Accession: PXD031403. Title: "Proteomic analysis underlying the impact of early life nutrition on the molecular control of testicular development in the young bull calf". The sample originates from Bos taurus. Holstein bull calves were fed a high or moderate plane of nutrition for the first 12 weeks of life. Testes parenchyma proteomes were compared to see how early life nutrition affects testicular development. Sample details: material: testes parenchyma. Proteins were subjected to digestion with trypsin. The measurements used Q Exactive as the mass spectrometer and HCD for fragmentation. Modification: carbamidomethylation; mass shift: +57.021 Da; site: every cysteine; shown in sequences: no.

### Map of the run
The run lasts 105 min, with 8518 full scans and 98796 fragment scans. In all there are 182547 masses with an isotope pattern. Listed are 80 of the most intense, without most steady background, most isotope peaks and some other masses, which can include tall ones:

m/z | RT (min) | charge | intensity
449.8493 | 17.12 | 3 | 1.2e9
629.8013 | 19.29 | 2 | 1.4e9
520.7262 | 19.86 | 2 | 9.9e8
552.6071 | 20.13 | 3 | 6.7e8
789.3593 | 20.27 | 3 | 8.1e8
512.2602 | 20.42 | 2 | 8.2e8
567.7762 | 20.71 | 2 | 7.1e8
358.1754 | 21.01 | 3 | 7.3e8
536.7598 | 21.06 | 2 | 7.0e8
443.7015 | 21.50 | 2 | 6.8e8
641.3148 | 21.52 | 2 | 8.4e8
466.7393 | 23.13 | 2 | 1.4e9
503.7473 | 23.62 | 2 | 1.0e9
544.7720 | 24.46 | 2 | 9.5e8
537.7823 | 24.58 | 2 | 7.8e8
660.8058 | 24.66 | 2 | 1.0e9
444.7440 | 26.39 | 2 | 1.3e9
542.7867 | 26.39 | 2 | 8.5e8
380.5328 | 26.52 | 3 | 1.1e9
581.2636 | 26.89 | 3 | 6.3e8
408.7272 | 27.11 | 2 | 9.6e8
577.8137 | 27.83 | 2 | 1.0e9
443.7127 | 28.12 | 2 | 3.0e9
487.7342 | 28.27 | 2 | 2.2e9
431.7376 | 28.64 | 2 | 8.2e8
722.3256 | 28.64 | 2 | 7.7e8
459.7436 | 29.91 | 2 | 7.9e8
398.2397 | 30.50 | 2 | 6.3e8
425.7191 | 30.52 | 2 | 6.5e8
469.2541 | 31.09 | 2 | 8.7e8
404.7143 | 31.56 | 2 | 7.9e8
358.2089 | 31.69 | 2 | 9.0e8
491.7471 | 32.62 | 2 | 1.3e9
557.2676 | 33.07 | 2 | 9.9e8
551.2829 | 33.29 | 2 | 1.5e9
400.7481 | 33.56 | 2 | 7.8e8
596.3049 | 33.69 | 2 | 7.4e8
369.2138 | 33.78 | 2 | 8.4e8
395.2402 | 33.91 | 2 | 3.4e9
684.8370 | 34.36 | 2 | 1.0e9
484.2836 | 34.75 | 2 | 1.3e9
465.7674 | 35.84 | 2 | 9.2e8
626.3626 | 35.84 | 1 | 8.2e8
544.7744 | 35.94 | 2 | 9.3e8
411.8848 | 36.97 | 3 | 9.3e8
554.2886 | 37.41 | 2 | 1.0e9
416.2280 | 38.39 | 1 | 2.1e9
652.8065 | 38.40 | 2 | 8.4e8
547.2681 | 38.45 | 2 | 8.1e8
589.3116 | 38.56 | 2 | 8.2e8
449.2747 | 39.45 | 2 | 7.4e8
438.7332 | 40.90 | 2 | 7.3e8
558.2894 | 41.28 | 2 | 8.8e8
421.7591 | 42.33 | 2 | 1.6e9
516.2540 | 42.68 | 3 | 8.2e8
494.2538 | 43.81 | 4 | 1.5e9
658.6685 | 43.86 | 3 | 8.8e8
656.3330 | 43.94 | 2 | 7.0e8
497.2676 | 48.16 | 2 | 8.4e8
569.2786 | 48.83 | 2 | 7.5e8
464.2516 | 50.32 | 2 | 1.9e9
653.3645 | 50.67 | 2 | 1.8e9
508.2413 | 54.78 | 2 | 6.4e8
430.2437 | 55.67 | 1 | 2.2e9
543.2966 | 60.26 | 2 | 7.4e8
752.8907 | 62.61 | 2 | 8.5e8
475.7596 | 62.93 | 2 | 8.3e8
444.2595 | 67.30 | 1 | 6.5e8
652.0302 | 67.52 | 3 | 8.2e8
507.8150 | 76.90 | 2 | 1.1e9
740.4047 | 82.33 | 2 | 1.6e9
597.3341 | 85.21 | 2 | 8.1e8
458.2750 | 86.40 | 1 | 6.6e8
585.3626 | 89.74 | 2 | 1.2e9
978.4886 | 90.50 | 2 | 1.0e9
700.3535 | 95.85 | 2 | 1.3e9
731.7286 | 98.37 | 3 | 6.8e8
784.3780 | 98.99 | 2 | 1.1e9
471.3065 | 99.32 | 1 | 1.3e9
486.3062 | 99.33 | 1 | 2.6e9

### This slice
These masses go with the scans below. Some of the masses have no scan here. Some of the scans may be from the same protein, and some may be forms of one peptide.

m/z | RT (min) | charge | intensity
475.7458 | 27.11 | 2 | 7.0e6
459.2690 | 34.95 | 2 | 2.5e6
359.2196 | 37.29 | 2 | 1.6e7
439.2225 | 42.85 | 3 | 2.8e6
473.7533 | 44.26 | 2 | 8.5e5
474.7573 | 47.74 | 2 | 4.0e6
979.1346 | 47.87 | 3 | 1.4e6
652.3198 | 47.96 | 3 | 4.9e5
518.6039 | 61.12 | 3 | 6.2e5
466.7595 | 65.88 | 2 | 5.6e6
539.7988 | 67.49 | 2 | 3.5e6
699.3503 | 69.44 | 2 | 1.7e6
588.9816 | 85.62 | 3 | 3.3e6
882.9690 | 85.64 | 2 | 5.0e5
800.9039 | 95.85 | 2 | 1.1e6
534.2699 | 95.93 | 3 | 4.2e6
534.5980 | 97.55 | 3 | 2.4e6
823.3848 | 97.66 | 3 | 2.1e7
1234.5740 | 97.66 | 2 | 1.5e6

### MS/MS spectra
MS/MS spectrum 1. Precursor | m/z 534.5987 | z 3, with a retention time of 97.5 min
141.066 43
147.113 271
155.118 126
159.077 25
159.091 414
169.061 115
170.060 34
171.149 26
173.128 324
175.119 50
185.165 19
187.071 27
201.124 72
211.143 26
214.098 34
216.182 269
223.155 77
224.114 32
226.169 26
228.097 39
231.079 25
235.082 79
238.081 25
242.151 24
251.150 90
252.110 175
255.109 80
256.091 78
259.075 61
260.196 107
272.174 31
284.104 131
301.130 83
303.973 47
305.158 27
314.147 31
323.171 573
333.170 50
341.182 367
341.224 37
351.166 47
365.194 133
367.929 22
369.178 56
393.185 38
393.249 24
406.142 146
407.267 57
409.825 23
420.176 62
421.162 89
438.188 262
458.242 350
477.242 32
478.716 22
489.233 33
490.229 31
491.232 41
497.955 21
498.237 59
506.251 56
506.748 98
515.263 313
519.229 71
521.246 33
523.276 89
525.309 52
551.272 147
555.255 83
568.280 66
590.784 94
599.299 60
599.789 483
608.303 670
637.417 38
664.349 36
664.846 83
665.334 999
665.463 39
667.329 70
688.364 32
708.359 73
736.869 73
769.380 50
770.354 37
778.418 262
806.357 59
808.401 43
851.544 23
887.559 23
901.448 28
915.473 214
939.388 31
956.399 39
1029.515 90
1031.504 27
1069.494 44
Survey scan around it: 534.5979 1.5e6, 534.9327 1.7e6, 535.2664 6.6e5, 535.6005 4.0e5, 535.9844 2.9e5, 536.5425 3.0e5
Labelled peaks: nothing assigned
Best hit: unknown

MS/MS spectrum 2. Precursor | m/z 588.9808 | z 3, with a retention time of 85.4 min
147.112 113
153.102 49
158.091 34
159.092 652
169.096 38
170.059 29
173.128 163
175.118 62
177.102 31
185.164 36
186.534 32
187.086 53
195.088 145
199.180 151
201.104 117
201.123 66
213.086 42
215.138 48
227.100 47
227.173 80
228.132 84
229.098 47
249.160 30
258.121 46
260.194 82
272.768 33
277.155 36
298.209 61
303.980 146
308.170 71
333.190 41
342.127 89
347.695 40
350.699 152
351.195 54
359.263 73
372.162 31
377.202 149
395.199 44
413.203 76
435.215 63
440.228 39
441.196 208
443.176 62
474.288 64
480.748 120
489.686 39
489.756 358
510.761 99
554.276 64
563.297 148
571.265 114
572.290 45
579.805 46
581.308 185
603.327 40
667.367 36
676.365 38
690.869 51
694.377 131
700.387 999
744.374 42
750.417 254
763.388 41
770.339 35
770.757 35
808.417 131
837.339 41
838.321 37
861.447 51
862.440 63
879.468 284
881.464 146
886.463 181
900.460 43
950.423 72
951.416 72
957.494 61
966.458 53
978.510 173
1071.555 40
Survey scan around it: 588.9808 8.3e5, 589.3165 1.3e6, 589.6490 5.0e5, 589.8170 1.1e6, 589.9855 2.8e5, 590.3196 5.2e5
Labelled peaks:
y1 +K	147.112
y2 +I	260.194
y3 +V	359.263
y4 +D	474.288
y5 +E	603.327
y6 +P	700.387
y6++	350.699
y7 +W	886.463
y8 +A	957.494
y9 +N	1071.555
b2 +GH	195.088
b3 +I	308.170
b4 +S	395.199
b6 +SV	581.308
b7 +L	694.377
b7++	347.695
b8 +N	808.417
b9 +A	879.468
b9++	440.228
y7-NH3++	435.215
b6-H2O	563.297
b7-H2O	676.365
b9-H2O	861.447
b9-NH3	862.440
b14-H2O++	744.374
internal IS-CO	173.128
internal IS	201.123
internal PE	227.100
internal LN	228.132
internal AW	258.121
internal PED	342.127
internal NAW	372.162
internal PEDV	441.196
internal PEDVI	554.276
imm(W)	159.092
Best hit: GHISSVLNAWPEDVIK
Assignment confidence: secure, 99%

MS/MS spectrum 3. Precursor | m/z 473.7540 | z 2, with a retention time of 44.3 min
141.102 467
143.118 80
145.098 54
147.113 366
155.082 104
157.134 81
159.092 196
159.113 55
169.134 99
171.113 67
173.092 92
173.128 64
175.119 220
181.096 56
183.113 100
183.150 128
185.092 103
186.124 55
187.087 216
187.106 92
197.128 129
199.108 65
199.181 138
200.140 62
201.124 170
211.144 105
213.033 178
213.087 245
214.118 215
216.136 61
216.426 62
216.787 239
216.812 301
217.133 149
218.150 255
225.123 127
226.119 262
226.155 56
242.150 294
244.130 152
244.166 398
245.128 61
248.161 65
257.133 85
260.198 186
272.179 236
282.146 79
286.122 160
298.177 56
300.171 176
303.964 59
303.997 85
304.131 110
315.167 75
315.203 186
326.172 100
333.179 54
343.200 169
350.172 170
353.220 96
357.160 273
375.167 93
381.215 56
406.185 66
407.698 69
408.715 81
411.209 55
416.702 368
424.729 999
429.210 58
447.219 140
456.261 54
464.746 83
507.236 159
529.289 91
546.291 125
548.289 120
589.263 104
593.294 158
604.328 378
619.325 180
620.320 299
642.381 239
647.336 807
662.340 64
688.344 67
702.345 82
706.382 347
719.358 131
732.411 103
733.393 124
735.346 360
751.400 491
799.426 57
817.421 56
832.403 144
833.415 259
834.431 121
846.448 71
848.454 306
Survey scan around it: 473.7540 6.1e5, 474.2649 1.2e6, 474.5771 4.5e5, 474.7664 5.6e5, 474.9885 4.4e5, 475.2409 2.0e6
Labelled peaks:
y1 +K	147.113
y2 +A	218.150
y3 +D	333.179
y4 +N	447.219
y5 +V	546.291
y6 +T	647.336
y7 +W	833.415
b2 +LW	300.171
y2-H2O	200.140
y2-NH3	201.124
y3-H2O	315.167
y4-H2O	429.210
a2	272.179
prec-H2O++	464.746
imm(W)	159.092
Best hit: LWTVNDAK
Assignment confidence: secure, 99%
Looks chimeric with: VNLAMNVGK (2+), giving b2 214.118, y5 548.289, y6 619.325, y7 732.411, y8 846.448

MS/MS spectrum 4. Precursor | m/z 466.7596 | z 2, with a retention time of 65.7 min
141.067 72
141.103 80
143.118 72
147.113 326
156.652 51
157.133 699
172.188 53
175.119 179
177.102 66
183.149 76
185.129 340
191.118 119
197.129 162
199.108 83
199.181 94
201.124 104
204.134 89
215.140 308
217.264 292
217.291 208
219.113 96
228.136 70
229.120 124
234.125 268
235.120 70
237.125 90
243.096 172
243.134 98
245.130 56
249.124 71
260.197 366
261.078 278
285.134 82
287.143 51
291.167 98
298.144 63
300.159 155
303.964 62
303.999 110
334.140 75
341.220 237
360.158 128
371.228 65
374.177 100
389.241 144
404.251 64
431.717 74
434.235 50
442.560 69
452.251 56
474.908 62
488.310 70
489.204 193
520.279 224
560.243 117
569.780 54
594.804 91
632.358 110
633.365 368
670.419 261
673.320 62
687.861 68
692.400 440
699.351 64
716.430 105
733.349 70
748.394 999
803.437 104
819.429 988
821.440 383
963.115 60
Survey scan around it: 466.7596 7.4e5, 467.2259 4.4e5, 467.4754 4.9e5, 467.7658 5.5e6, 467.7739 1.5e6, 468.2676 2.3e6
Labelled peaks:
y1 +K	147.113
y2 +L	260.197
y3 +E	389.241
y4 +M	520.279
y5 +L	633.365
y6 +D	748.394
y7 +A	819.429
b2 +IA	185.129
b3 +D	300.159
b6 +LME	673.320
y3-H2O	371.228
a2	157.133
internal DL-CO	201.124
internal EL-CO	215.140
internal DL	229.120
internal EL	243.134
internal LM	245.130
internal DLM	360.158
internal LME	374.177
internal DLME	489.204
Best hit: IADLMELK
Assignment confidence: secure, 99%

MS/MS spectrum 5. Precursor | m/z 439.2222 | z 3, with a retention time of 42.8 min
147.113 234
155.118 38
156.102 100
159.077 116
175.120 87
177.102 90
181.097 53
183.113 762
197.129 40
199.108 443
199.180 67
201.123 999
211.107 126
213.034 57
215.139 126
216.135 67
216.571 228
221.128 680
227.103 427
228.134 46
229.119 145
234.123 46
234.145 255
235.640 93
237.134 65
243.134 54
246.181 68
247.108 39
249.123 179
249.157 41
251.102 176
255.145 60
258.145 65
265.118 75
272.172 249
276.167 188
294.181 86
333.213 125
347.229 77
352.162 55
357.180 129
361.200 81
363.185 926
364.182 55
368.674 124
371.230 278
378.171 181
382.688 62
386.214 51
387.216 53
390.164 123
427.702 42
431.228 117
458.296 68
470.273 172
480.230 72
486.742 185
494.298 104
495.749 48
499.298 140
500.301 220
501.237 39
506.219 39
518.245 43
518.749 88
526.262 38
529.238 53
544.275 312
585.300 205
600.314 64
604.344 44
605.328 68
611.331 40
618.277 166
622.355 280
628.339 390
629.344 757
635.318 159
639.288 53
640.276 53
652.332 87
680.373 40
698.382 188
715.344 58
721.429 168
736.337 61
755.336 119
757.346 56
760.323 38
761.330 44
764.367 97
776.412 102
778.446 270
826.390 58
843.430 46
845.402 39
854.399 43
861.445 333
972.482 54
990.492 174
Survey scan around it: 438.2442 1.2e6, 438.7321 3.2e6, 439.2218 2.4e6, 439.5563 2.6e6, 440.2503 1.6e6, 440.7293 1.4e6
Labelled peaks:
y1 +K	147.113
y2 +S	234.145
y3 +V	333.213
y4 +H	470.273
y4++	235.640
y5 +D	585.300
y6 +L	698.382
y7 +Y	861.445
y7++	431.228
y8 +E	990.492
y8++	495.749
y9++ +P	544.275
y9+++	363.185
b2 +EV	229.119
b5 +PEY	618.277
y2-H2O	216.135
y6-H2O	680.373
y7-H2O	843.430
y8-H2O	972.482
y8-H2O++	486.742
b2-H2O	211.107
a2	201.123
internal DHV	352.162
internal PEY	390.164
internal YLDH	529.238
internal PEYLDH	755.336
Best hit: EVPEYLDHVSK
Assignment confidence: secure, 99%

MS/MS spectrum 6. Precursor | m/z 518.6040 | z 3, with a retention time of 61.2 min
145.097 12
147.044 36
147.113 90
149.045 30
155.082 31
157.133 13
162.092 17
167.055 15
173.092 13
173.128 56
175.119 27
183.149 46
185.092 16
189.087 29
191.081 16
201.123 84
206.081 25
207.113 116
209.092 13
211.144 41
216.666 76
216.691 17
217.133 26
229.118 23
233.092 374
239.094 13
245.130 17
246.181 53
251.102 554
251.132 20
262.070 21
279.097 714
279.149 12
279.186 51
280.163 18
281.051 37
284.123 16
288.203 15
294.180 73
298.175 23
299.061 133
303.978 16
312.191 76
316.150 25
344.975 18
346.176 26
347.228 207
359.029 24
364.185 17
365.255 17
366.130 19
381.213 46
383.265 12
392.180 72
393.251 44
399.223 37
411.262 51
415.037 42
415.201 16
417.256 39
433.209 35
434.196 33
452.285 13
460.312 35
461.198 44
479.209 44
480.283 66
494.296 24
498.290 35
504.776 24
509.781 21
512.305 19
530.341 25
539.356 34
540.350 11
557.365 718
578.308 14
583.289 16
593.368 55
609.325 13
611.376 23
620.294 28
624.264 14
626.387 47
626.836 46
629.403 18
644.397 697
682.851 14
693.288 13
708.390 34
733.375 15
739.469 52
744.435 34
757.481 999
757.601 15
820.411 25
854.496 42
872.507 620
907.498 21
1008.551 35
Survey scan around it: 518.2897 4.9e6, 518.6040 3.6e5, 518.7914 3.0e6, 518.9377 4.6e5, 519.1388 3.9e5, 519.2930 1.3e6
Labelled peaks:
y1 +R	175.119
y4 +GGK	417.256
y5 +I	530.341
y6 +V	629.403
y7 +D	744.435
y8 +Y	907.498
y9 +T	1008.551
y9++	504.776
y10++ +F	578.308
y11++ +P	626.836
b2 +AT	173.092
y12-NH3++	682.851
y13-NH3++	733.375
b2-H2O	155.082
b3-H2O	284.123
a2	145.097
Best hit: ATEPFTYDVIGGKR
Assignment confidence: probable, 90%
Looks chimeric with: YDLSPITVK (2+), giving y1 147.113, y2 246.181, b2 279.097, y3 347.228, b3 392.180, y4 460.312, y5 557.365, y6 644.397, y7 757.481, y8 872.507

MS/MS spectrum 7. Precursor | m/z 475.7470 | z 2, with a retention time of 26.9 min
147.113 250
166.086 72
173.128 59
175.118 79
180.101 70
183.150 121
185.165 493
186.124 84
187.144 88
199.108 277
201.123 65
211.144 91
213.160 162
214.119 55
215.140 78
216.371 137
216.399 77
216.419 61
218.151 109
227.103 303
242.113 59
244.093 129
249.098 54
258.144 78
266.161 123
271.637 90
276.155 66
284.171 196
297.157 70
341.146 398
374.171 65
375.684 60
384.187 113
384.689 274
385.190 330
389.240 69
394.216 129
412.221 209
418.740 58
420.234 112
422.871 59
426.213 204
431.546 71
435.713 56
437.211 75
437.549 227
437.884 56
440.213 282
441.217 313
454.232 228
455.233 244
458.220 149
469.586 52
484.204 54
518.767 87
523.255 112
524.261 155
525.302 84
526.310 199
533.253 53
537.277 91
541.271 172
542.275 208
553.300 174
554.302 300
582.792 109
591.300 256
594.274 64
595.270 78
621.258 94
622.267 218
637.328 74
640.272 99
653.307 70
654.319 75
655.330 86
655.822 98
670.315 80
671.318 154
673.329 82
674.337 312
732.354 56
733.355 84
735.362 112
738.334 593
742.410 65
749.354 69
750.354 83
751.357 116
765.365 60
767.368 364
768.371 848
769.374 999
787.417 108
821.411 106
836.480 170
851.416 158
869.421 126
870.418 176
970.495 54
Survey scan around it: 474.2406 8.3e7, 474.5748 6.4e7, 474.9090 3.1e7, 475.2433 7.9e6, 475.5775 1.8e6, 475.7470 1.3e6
Labelled peaks:
y1 +K	147.113
y2 +E	276.155
y3 +I	389.240
y5 +SD	591.300
y6 +M(+15.99)	738.334
y7 +L	851.416
y7++	426.213
b2 +VL	213.160
y2-H2O	258.144
y6-CH4SO	674.337
y7-CH4SO	787.417
y7-CH4SO++	394.216
a2	185.165
Best hit: VLM(+15.99)SDIEK
Assignment confidence: secure, 99%

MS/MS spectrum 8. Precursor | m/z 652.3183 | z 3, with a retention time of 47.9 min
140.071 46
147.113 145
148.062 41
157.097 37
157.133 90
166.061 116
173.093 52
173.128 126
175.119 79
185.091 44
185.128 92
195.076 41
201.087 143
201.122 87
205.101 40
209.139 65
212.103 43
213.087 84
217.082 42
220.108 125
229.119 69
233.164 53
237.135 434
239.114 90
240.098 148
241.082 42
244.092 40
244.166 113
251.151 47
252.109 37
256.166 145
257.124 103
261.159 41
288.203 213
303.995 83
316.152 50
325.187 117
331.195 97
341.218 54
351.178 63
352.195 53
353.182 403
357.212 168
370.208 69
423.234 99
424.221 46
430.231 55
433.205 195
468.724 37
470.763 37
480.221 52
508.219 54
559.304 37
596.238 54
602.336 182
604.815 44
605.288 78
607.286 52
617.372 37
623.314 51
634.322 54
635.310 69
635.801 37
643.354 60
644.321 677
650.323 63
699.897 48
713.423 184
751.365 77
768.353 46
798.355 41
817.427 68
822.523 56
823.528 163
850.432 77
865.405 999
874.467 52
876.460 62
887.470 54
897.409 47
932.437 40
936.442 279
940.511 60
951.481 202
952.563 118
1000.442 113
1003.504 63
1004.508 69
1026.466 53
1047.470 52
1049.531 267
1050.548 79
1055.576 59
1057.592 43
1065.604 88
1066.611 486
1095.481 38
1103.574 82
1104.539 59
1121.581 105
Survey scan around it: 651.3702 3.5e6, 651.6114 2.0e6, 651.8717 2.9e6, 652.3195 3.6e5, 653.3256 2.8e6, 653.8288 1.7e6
Labelled peaks:
y1 +K	147.113
y3 +PS	331.195
y7	713.423
y7++	357.212
b7	798.355
b8 +V	897.409
b9 +E	1026.466
y3-H2O++	157.097
b10-H2O	1095.481
a2	205.101
Best hit: TMVVHDDVESEPALTPSK
Assignment confidence: probable, 90%

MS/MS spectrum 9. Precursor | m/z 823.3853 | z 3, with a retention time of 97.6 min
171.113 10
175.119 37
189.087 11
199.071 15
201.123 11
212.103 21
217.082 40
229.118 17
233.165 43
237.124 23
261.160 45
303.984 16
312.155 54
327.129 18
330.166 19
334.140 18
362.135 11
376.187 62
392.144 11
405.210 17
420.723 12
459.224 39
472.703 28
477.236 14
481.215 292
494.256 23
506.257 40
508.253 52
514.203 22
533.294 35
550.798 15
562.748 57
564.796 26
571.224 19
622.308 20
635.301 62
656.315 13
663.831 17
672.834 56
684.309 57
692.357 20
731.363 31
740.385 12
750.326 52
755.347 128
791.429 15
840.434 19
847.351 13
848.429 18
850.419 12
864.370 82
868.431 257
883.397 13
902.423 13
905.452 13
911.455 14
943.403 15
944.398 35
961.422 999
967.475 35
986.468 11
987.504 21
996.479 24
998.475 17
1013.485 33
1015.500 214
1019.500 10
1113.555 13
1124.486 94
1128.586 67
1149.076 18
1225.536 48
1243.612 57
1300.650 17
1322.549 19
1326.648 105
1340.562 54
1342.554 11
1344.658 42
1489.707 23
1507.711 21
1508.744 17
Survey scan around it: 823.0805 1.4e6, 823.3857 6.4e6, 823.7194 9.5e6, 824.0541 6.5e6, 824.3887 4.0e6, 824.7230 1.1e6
Labelled peaks:
y1 +R	175.119
y3 +TE	405.210
y4 +T	506.257
y5 +E	635.301
y6 +D	750.326
y7 +N	864.370
y8 +P	961.422
y8++	481.215
y9 +Y	1124.486
y9++	562.748
y10 +T	1225.536
y11 +D	1340.562
b4	514.203
b5 +G	571.224
b6 +L	684.309
b7 +A	755.347
b8 +I	868.431
b9 +F	1015.500
b9++	508.253
b10 +L	1128.586
b10++	564.796
b11 +D	1243.612
b11++	622.308
b12 +T	1344.658
b12++	672.834
b13 +Y	1507.711
y7-NH3	847.351
y8-NH3	944.398
y8-NH3++	472.703
y11-H2O	1322.549
b8-H2O	850.419
b9-NH3	998.475
b12-H2O	1326.648
b12-H2O++	663.831
b13-H2O	1489.707
a6	656.315
a8	840.434
a9	987.504
internal GL	171.113
internal DT-CO	189.087
internal DT-H2O	199.071
internal LD-CO	201.123
internal PN	212.103
internal DT	217.082
internal LD	229.118
internal IF-CO	233.165
internal IF	261.160
internal LDT-H2O	312.155
internal PND	327.129
internal LDT	330.166
internal FLD	376.187
internal FLDT	477.236
Best hit: DNFHGLAIFLDTYPNDETTER
Assignment confidence: secure, 99%

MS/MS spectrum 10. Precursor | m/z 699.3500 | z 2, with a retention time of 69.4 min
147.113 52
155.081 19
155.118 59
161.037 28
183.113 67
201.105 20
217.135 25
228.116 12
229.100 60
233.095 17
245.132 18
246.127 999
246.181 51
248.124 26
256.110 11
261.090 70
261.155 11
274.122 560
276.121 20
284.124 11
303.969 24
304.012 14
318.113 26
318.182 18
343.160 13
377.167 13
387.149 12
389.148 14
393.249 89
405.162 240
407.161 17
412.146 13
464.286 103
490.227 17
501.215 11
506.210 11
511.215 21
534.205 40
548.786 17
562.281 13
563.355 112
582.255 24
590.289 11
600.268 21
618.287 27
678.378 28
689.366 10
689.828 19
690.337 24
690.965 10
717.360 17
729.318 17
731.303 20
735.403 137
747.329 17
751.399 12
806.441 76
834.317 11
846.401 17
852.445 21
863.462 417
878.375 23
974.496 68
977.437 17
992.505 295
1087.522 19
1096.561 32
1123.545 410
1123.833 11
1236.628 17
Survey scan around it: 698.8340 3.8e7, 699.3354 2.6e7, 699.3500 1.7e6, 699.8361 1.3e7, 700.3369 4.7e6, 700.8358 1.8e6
Against scan 6, the neutral mass is about 156.10 Da lighter. Shifted by that mass, divided by the ion's charge: that scan's y4 to 261.155 (y3 here), y8 to 751.399 (y7 here), y9 to 852.445 (y8 here), y11++ to 548.786 (y10++ here).
Labelled peaks:
y1 +K	147.113
y3 +GG	261.155
y7	751.399
y8 +T	852.445
y10 +PF	1096.561
y10++	548.786
b2-H2O	155.081
b3-H2O	284.124
Best hit: ATEPFTYDVIGGK
Assignment confidence: probable, 90%
Looks chimeric with: CLMEGAGDVAFVK (2+), giving y2 246.181, b2 274.122, y3 393.249, b3 405.162, y4 464.286, b4 534.205, y5 563.355, y6 678.378, y7 735.403, y8 806.441, y9 863.462, y10 992.505, y11 1123.545, y12 1236.628

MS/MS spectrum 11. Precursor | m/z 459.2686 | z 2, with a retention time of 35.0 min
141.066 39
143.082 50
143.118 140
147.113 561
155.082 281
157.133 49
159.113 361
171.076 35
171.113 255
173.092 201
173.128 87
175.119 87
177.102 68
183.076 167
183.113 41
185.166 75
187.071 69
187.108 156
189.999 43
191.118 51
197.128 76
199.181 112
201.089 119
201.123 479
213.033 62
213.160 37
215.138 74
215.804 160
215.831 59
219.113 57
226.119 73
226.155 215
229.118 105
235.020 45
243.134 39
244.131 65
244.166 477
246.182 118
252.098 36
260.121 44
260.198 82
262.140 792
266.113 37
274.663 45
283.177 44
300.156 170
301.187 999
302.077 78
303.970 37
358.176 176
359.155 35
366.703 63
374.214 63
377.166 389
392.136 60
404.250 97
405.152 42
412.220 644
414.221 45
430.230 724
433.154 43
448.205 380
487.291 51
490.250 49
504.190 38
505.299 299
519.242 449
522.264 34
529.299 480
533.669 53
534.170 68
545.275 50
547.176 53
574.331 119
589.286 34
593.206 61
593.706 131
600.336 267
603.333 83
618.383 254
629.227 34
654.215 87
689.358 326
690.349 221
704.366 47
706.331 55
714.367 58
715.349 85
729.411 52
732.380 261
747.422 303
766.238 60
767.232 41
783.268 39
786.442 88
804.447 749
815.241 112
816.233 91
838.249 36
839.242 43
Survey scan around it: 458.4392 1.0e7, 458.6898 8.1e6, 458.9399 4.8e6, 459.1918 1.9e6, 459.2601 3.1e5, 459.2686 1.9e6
Labelled peaks:
y1 +K	147.113
y2 +V	246.182
y4 +GT	404.250
y5 +T	505.299
y6 +I	618.383
y7 +E	747.422
y7++	374.214
y8 +G	804.447
b2 +LG	171.113
b3 +E	300.156
y5-H2O	487.291
y7-H2O	729.411
y8-H2O	786.442
a2	143.118
Best hit: LGEITGTVK
Assignment confidence: secure, 99%

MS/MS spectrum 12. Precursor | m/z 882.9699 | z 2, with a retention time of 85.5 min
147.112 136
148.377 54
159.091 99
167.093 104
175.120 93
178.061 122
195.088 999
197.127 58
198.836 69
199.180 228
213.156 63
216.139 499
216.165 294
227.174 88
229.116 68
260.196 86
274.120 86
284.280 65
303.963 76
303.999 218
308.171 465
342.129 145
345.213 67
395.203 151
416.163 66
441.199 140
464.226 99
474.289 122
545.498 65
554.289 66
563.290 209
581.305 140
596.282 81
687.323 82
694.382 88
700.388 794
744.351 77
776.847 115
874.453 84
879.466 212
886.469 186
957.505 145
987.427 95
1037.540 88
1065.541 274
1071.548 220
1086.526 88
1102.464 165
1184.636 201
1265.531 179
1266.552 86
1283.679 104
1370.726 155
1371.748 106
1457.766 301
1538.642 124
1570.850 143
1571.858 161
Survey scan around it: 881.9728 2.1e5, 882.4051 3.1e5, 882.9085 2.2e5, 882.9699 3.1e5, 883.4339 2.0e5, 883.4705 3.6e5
Same neutral mass as scan 2, at another charge and at about the same time. The peaks in common include that scan's b9, y1, y2, y4, y6, y7, y8 and y9.
Labelled peaks:
y1 +K	147.112
y2 +I	260.196
y4 +DV	474.289
y6 +PE	700.388
y7 +W	886.469
y8 +A	957.505
y9 +N	1071.548
y10 +L	1184.636
y11 +V	1283.679
y12 +S	1370.726
y13 +S	1457.766
y14 +I	1570.850
b2 +GH	195.088
b3 +I	308.171
b4 +S	395.203
b6 +SV	581.305
b7 +L	694.382
b9 +NA	879.466
b10 +W	1065.541
b5-H2O	464.226
b6-H2O	563.290
a2	167.093
prec-NH3++	874.453
internal PED	342.129
internal PEDV	441.199
imm(W)	159.091
y14 isotope	1571.858
Best hit: GHISSVLNAWPEDVIK
Assignment confidence: secure, 99%

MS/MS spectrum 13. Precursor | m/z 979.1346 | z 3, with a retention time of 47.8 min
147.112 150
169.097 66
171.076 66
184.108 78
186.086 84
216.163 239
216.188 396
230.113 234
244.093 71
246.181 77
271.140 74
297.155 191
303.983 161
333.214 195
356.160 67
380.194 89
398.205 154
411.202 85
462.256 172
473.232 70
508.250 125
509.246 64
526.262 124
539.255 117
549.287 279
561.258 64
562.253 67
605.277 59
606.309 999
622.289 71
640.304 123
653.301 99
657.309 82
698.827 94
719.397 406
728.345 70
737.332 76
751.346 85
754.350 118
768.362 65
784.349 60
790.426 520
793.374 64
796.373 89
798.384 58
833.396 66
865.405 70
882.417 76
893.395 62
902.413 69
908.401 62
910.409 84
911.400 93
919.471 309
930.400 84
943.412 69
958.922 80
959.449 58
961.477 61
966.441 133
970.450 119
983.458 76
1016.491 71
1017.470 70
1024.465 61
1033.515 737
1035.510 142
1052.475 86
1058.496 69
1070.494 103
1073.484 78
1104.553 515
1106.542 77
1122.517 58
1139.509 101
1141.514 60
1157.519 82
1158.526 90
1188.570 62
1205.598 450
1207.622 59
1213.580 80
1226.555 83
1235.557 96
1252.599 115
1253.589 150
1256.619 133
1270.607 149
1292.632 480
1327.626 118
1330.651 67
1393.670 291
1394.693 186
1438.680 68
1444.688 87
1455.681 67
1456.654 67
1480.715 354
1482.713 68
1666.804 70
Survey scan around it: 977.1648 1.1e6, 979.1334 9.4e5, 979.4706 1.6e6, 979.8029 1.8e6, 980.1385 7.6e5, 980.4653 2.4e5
Labelled peaks:
y1 +K	147.112
y2 +V	246.181
y3 +S	333.214
y4 +E	462.256
y5 +S	549.287
y6 +G	606.309
y7 +L	719.397
y8 +A	790.426
y9 +E	919.471
y10 +N	1033.515
y11 +A	1104.553
y12 +T	1205.598
y13 +S	1292.632
y14 +T	1393.670
y15 +S	1480.715
y17++ +GQ	833.396
b3 +GAT	230.113
b5 +PA	398.205
b6 +Q	526.262
b7 +N	640.304
b8 +Q	768.362
b9 +N	882.417
b10 +T	983.458
b11 +S	1070.494
b12 +S	1157.519
b13 +L	1270.607
b14 +G	1327.626
b15 +Q	1455.681
y10-NH3	1016.491
y12-NH3	1188.570
y16-NH3++	796.373
b5-H2O	380.194
b6-H2O	508.250
b7-H2O	622.289
b8-NH3	751.346
b11-H2O	1052.475
b12-H2O	1139.509
b13-H2O	1252.599
b13-NH3	1253.589
internal PA	169.097
internal GQ	186.086
internal NE	244.093
internal PAQ	297.155
internal PAQN	411.202
internal PAQNQ	539.255
internal PAQNQN	653.301
b12 isotope	1158.526
Best hit: GATPAQNQNTSSLGQSTSTANEALGSESVK
Assignment confidence: secure, 99%

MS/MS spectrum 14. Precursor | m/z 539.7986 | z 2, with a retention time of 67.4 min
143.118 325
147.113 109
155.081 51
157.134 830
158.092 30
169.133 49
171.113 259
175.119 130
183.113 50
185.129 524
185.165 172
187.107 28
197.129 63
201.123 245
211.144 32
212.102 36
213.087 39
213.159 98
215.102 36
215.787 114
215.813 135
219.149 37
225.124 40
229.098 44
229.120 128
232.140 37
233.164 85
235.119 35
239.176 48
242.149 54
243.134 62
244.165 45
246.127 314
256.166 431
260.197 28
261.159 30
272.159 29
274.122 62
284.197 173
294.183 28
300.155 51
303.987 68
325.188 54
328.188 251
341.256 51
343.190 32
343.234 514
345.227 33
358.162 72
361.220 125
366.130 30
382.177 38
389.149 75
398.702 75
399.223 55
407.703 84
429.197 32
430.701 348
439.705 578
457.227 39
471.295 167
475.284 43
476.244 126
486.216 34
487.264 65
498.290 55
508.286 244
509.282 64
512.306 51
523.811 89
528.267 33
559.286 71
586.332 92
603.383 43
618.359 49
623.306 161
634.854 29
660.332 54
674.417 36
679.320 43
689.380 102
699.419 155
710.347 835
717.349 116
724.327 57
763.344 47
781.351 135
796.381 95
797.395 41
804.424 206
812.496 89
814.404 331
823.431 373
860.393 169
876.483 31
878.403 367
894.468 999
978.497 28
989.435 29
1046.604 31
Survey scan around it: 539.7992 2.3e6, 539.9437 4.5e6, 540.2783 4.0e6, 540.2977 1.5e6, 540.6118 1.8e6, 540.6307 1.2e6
Labelled peaks:
y1 +R	175.119
y2 +G	232.140
y3 +I	345.227
y4 +Y	508.286
y6 +SD	710.347
y7 +I	823.431
y8 +A	894.468
b2 +AI	185.129
b3 +A	256.166
y1-NH3	158.092
a2	157.134
internal AIS	272.159
internal SDY	366.130
Best hit: AIAISDYIGR
Assignment confidence: secure, 99%
Looks chimeric with: LQMEAPHIIVGTPGR (3+), giving b2 242.149, y5 487.264, y6 586.332, y7 699.419, y8 812.496, y10 1046.604

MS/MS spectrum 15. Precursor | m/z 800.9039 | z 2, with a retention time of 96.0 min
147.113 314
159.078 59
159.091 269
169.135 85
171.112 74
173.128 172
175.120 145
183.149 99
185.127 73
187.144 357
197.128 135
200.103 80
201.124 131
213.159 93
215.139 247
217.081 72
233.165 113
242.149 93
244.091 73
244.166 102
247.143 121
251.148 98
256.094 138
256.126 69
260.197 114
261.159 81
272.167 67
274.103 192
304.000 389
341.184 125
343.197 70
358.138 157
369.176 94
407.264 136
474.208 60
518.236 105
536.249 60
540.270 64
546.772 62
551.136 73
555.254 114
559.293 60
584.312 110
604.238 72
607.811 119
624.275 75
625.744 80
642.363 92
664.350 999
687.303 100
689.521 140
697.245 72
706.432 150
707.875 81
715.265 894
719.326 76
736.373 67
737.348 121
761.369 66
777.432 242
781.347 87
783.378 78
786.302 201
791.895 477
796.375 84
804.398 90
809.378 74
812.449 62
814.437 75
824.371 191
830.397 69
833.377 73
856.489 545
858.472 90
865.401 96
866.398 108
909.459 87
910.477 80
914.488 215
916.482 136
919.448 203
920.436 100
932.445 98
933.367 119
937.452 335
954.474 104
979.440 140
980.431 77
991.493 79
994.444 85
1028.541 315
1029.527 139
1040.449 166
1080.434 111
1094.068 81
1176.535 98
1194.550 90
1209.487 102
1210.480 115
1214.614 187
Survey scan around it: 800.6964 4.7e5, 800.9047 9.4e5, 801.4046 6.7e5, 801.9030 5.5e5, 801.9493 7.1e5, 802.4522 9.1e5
Labelled peaks:
y1 +K	147.113
y2 +L	260.197
y3 +F	407.264
y5 +PC	664.350
y6 +L	777.432
y7 +H	914.488
y8 +N	1028.541
y9 +W	1214.614
y9++	607.811
y11++ +SI	707.875
y12++ +G	736.373
b3 +EGS	274.103
b6 +IWN	687.303
b7 +H	824.371
b8 +L	937.452
b10 +PC	1194.550
b3-H2O	256.094
b4-H2O	369.176
b5-H2O	555.254
b8-H2O	919.448
b8-NH3	920.436
b10-H2O	1176.535
b12-NH3++	719.326
a2	159.078
a7	796.375
a8	909.459
prec-H2O++	791.895
imm(W)	159.091
Best hit: EGSIWNHLPCFLK
Assignment confidence: secure, 99%

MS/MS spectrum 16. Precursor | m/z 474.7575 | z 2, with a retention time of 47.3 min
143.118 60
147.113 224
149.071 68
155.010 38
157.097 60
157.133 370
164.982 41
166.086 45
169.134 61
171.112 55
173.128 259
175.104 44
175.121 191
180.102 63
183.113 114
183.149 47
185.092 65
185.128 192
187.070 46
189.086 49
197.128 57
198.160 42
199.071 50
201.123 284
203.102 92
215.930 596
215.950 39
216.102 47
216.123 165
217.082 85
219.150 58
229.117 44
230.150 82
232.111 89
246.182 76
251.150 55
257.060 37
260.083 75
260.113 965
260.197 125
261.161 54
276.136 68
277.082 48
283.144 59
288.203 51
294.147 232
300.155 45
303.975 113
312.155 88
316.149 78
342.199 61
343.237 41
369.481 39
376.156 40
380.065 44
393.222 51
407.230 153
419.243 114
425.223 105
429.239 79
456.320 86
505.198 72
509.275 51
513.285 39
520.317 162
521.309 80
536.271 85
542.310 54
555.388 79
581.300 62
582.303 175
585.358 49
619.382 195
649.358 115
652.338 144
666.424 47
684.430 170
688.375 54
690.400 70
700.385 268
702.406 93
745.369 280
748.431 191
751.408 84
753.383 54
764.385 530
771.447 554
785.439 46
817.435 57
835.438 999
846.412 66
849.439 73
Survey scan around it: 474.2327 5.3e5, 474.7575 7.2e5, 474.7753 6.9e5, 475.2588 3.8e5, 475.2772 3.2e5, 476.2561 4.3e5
Compared with scan 4, the neutral mass is about 16.00 Da heavier. Recurring here: scan 4's b2, b3, y1 and y2. Moved by the same mass: scan 4's y4 to 536.271, y5 to 649.358, y6 to 764.385.
Labelled peaks:
y1 +K	147.113
y2 +L	260.197
y4 +M(+15.99)E	536.271
y5 +L	649.358
y6 +D	764.385
b2 +IA	185.128
b3 +D	300.155
y5-CH4SO	585.358
y6-CH4SO	700.385
a2	157.133
internal DLM(+15.99)	376.156
internal DLM(+15.99)E	505.198
Best hit: IADLM(+15.99)ELK
Assignment confidence: secure, 99%
Looks chimeric with: ISEVLLM(+15.99)K (2+), giving b2 201.123, y2 294.147, y3 407.230, y4 520.317, y5 619.382, y6 748.431

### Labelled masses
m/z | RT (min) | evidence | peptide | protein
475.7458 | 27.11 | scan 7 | VLM(+15.99)SDIEK | ME1
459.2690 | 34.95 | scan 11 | LGEITGTVK | TIMM44
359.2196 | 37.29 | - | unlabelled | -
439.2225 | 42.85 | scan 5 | EVPEYLDHVSK | CUL4A
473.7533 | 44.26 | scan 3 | LWTVNDAK | MSH3
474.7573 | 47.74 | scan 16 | IADLM(+15.99)ELK | IFI16
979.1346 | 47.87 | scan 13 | GATPAQNQNTSSLGQSTSTANEALGSESVK | IFI16
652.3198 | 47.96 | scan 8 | TMVVHDDVESEPALTPSK | MAP4K4
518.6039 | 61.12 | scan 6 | ATEPFTYDVIGGKR | IFI16
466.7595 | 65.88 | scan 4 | IADLMELK | IFI16
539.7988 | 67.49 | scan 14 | AIAISDYIGR | IFI16
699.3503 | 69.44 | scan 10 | ATEPFTYDVIGGK | IFI16
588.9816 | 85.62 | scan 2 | GHISSVLNAWPEDVIK | ME1
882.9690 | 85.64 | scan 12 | GHISSVLNAWPEDVIK | ME1
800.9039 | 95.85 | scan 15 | EGSIWNHLPCFLK | LMAN2
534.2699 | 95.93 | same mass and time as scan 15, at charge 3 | EGSIWNHLPCFLK | LMAN2
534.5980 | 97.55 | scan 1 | unlabelled | -
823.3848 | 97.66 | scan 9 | DNFHGLAIFLDTYPNDETTER | LMAN2
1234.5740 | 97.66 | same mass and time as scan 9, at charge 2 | DNFHGLAIFLDTYPNDETTER | LMAN2

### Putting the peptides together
- Scans 2, 7 and 12: 2 peptides of Malic enzyme (ME1, B8YB77). These scans cover residues 86-93 and 128-143 of its 568 residues.
- Scans 4, 6, 10, 13, 14 and 16: 5 peptides of Uncharacterized protein (IFI16, A0A3Q1MUY5). These scans cover residues 48-55, 97-126, 281-294 and 325-334 of its 467 residues.
- Scans 9 and 15: 2 peptides of LMAN2 protein (LMAN2, A6QP36). These scans cover residues 101-113 and 155-175 of its 359 residues.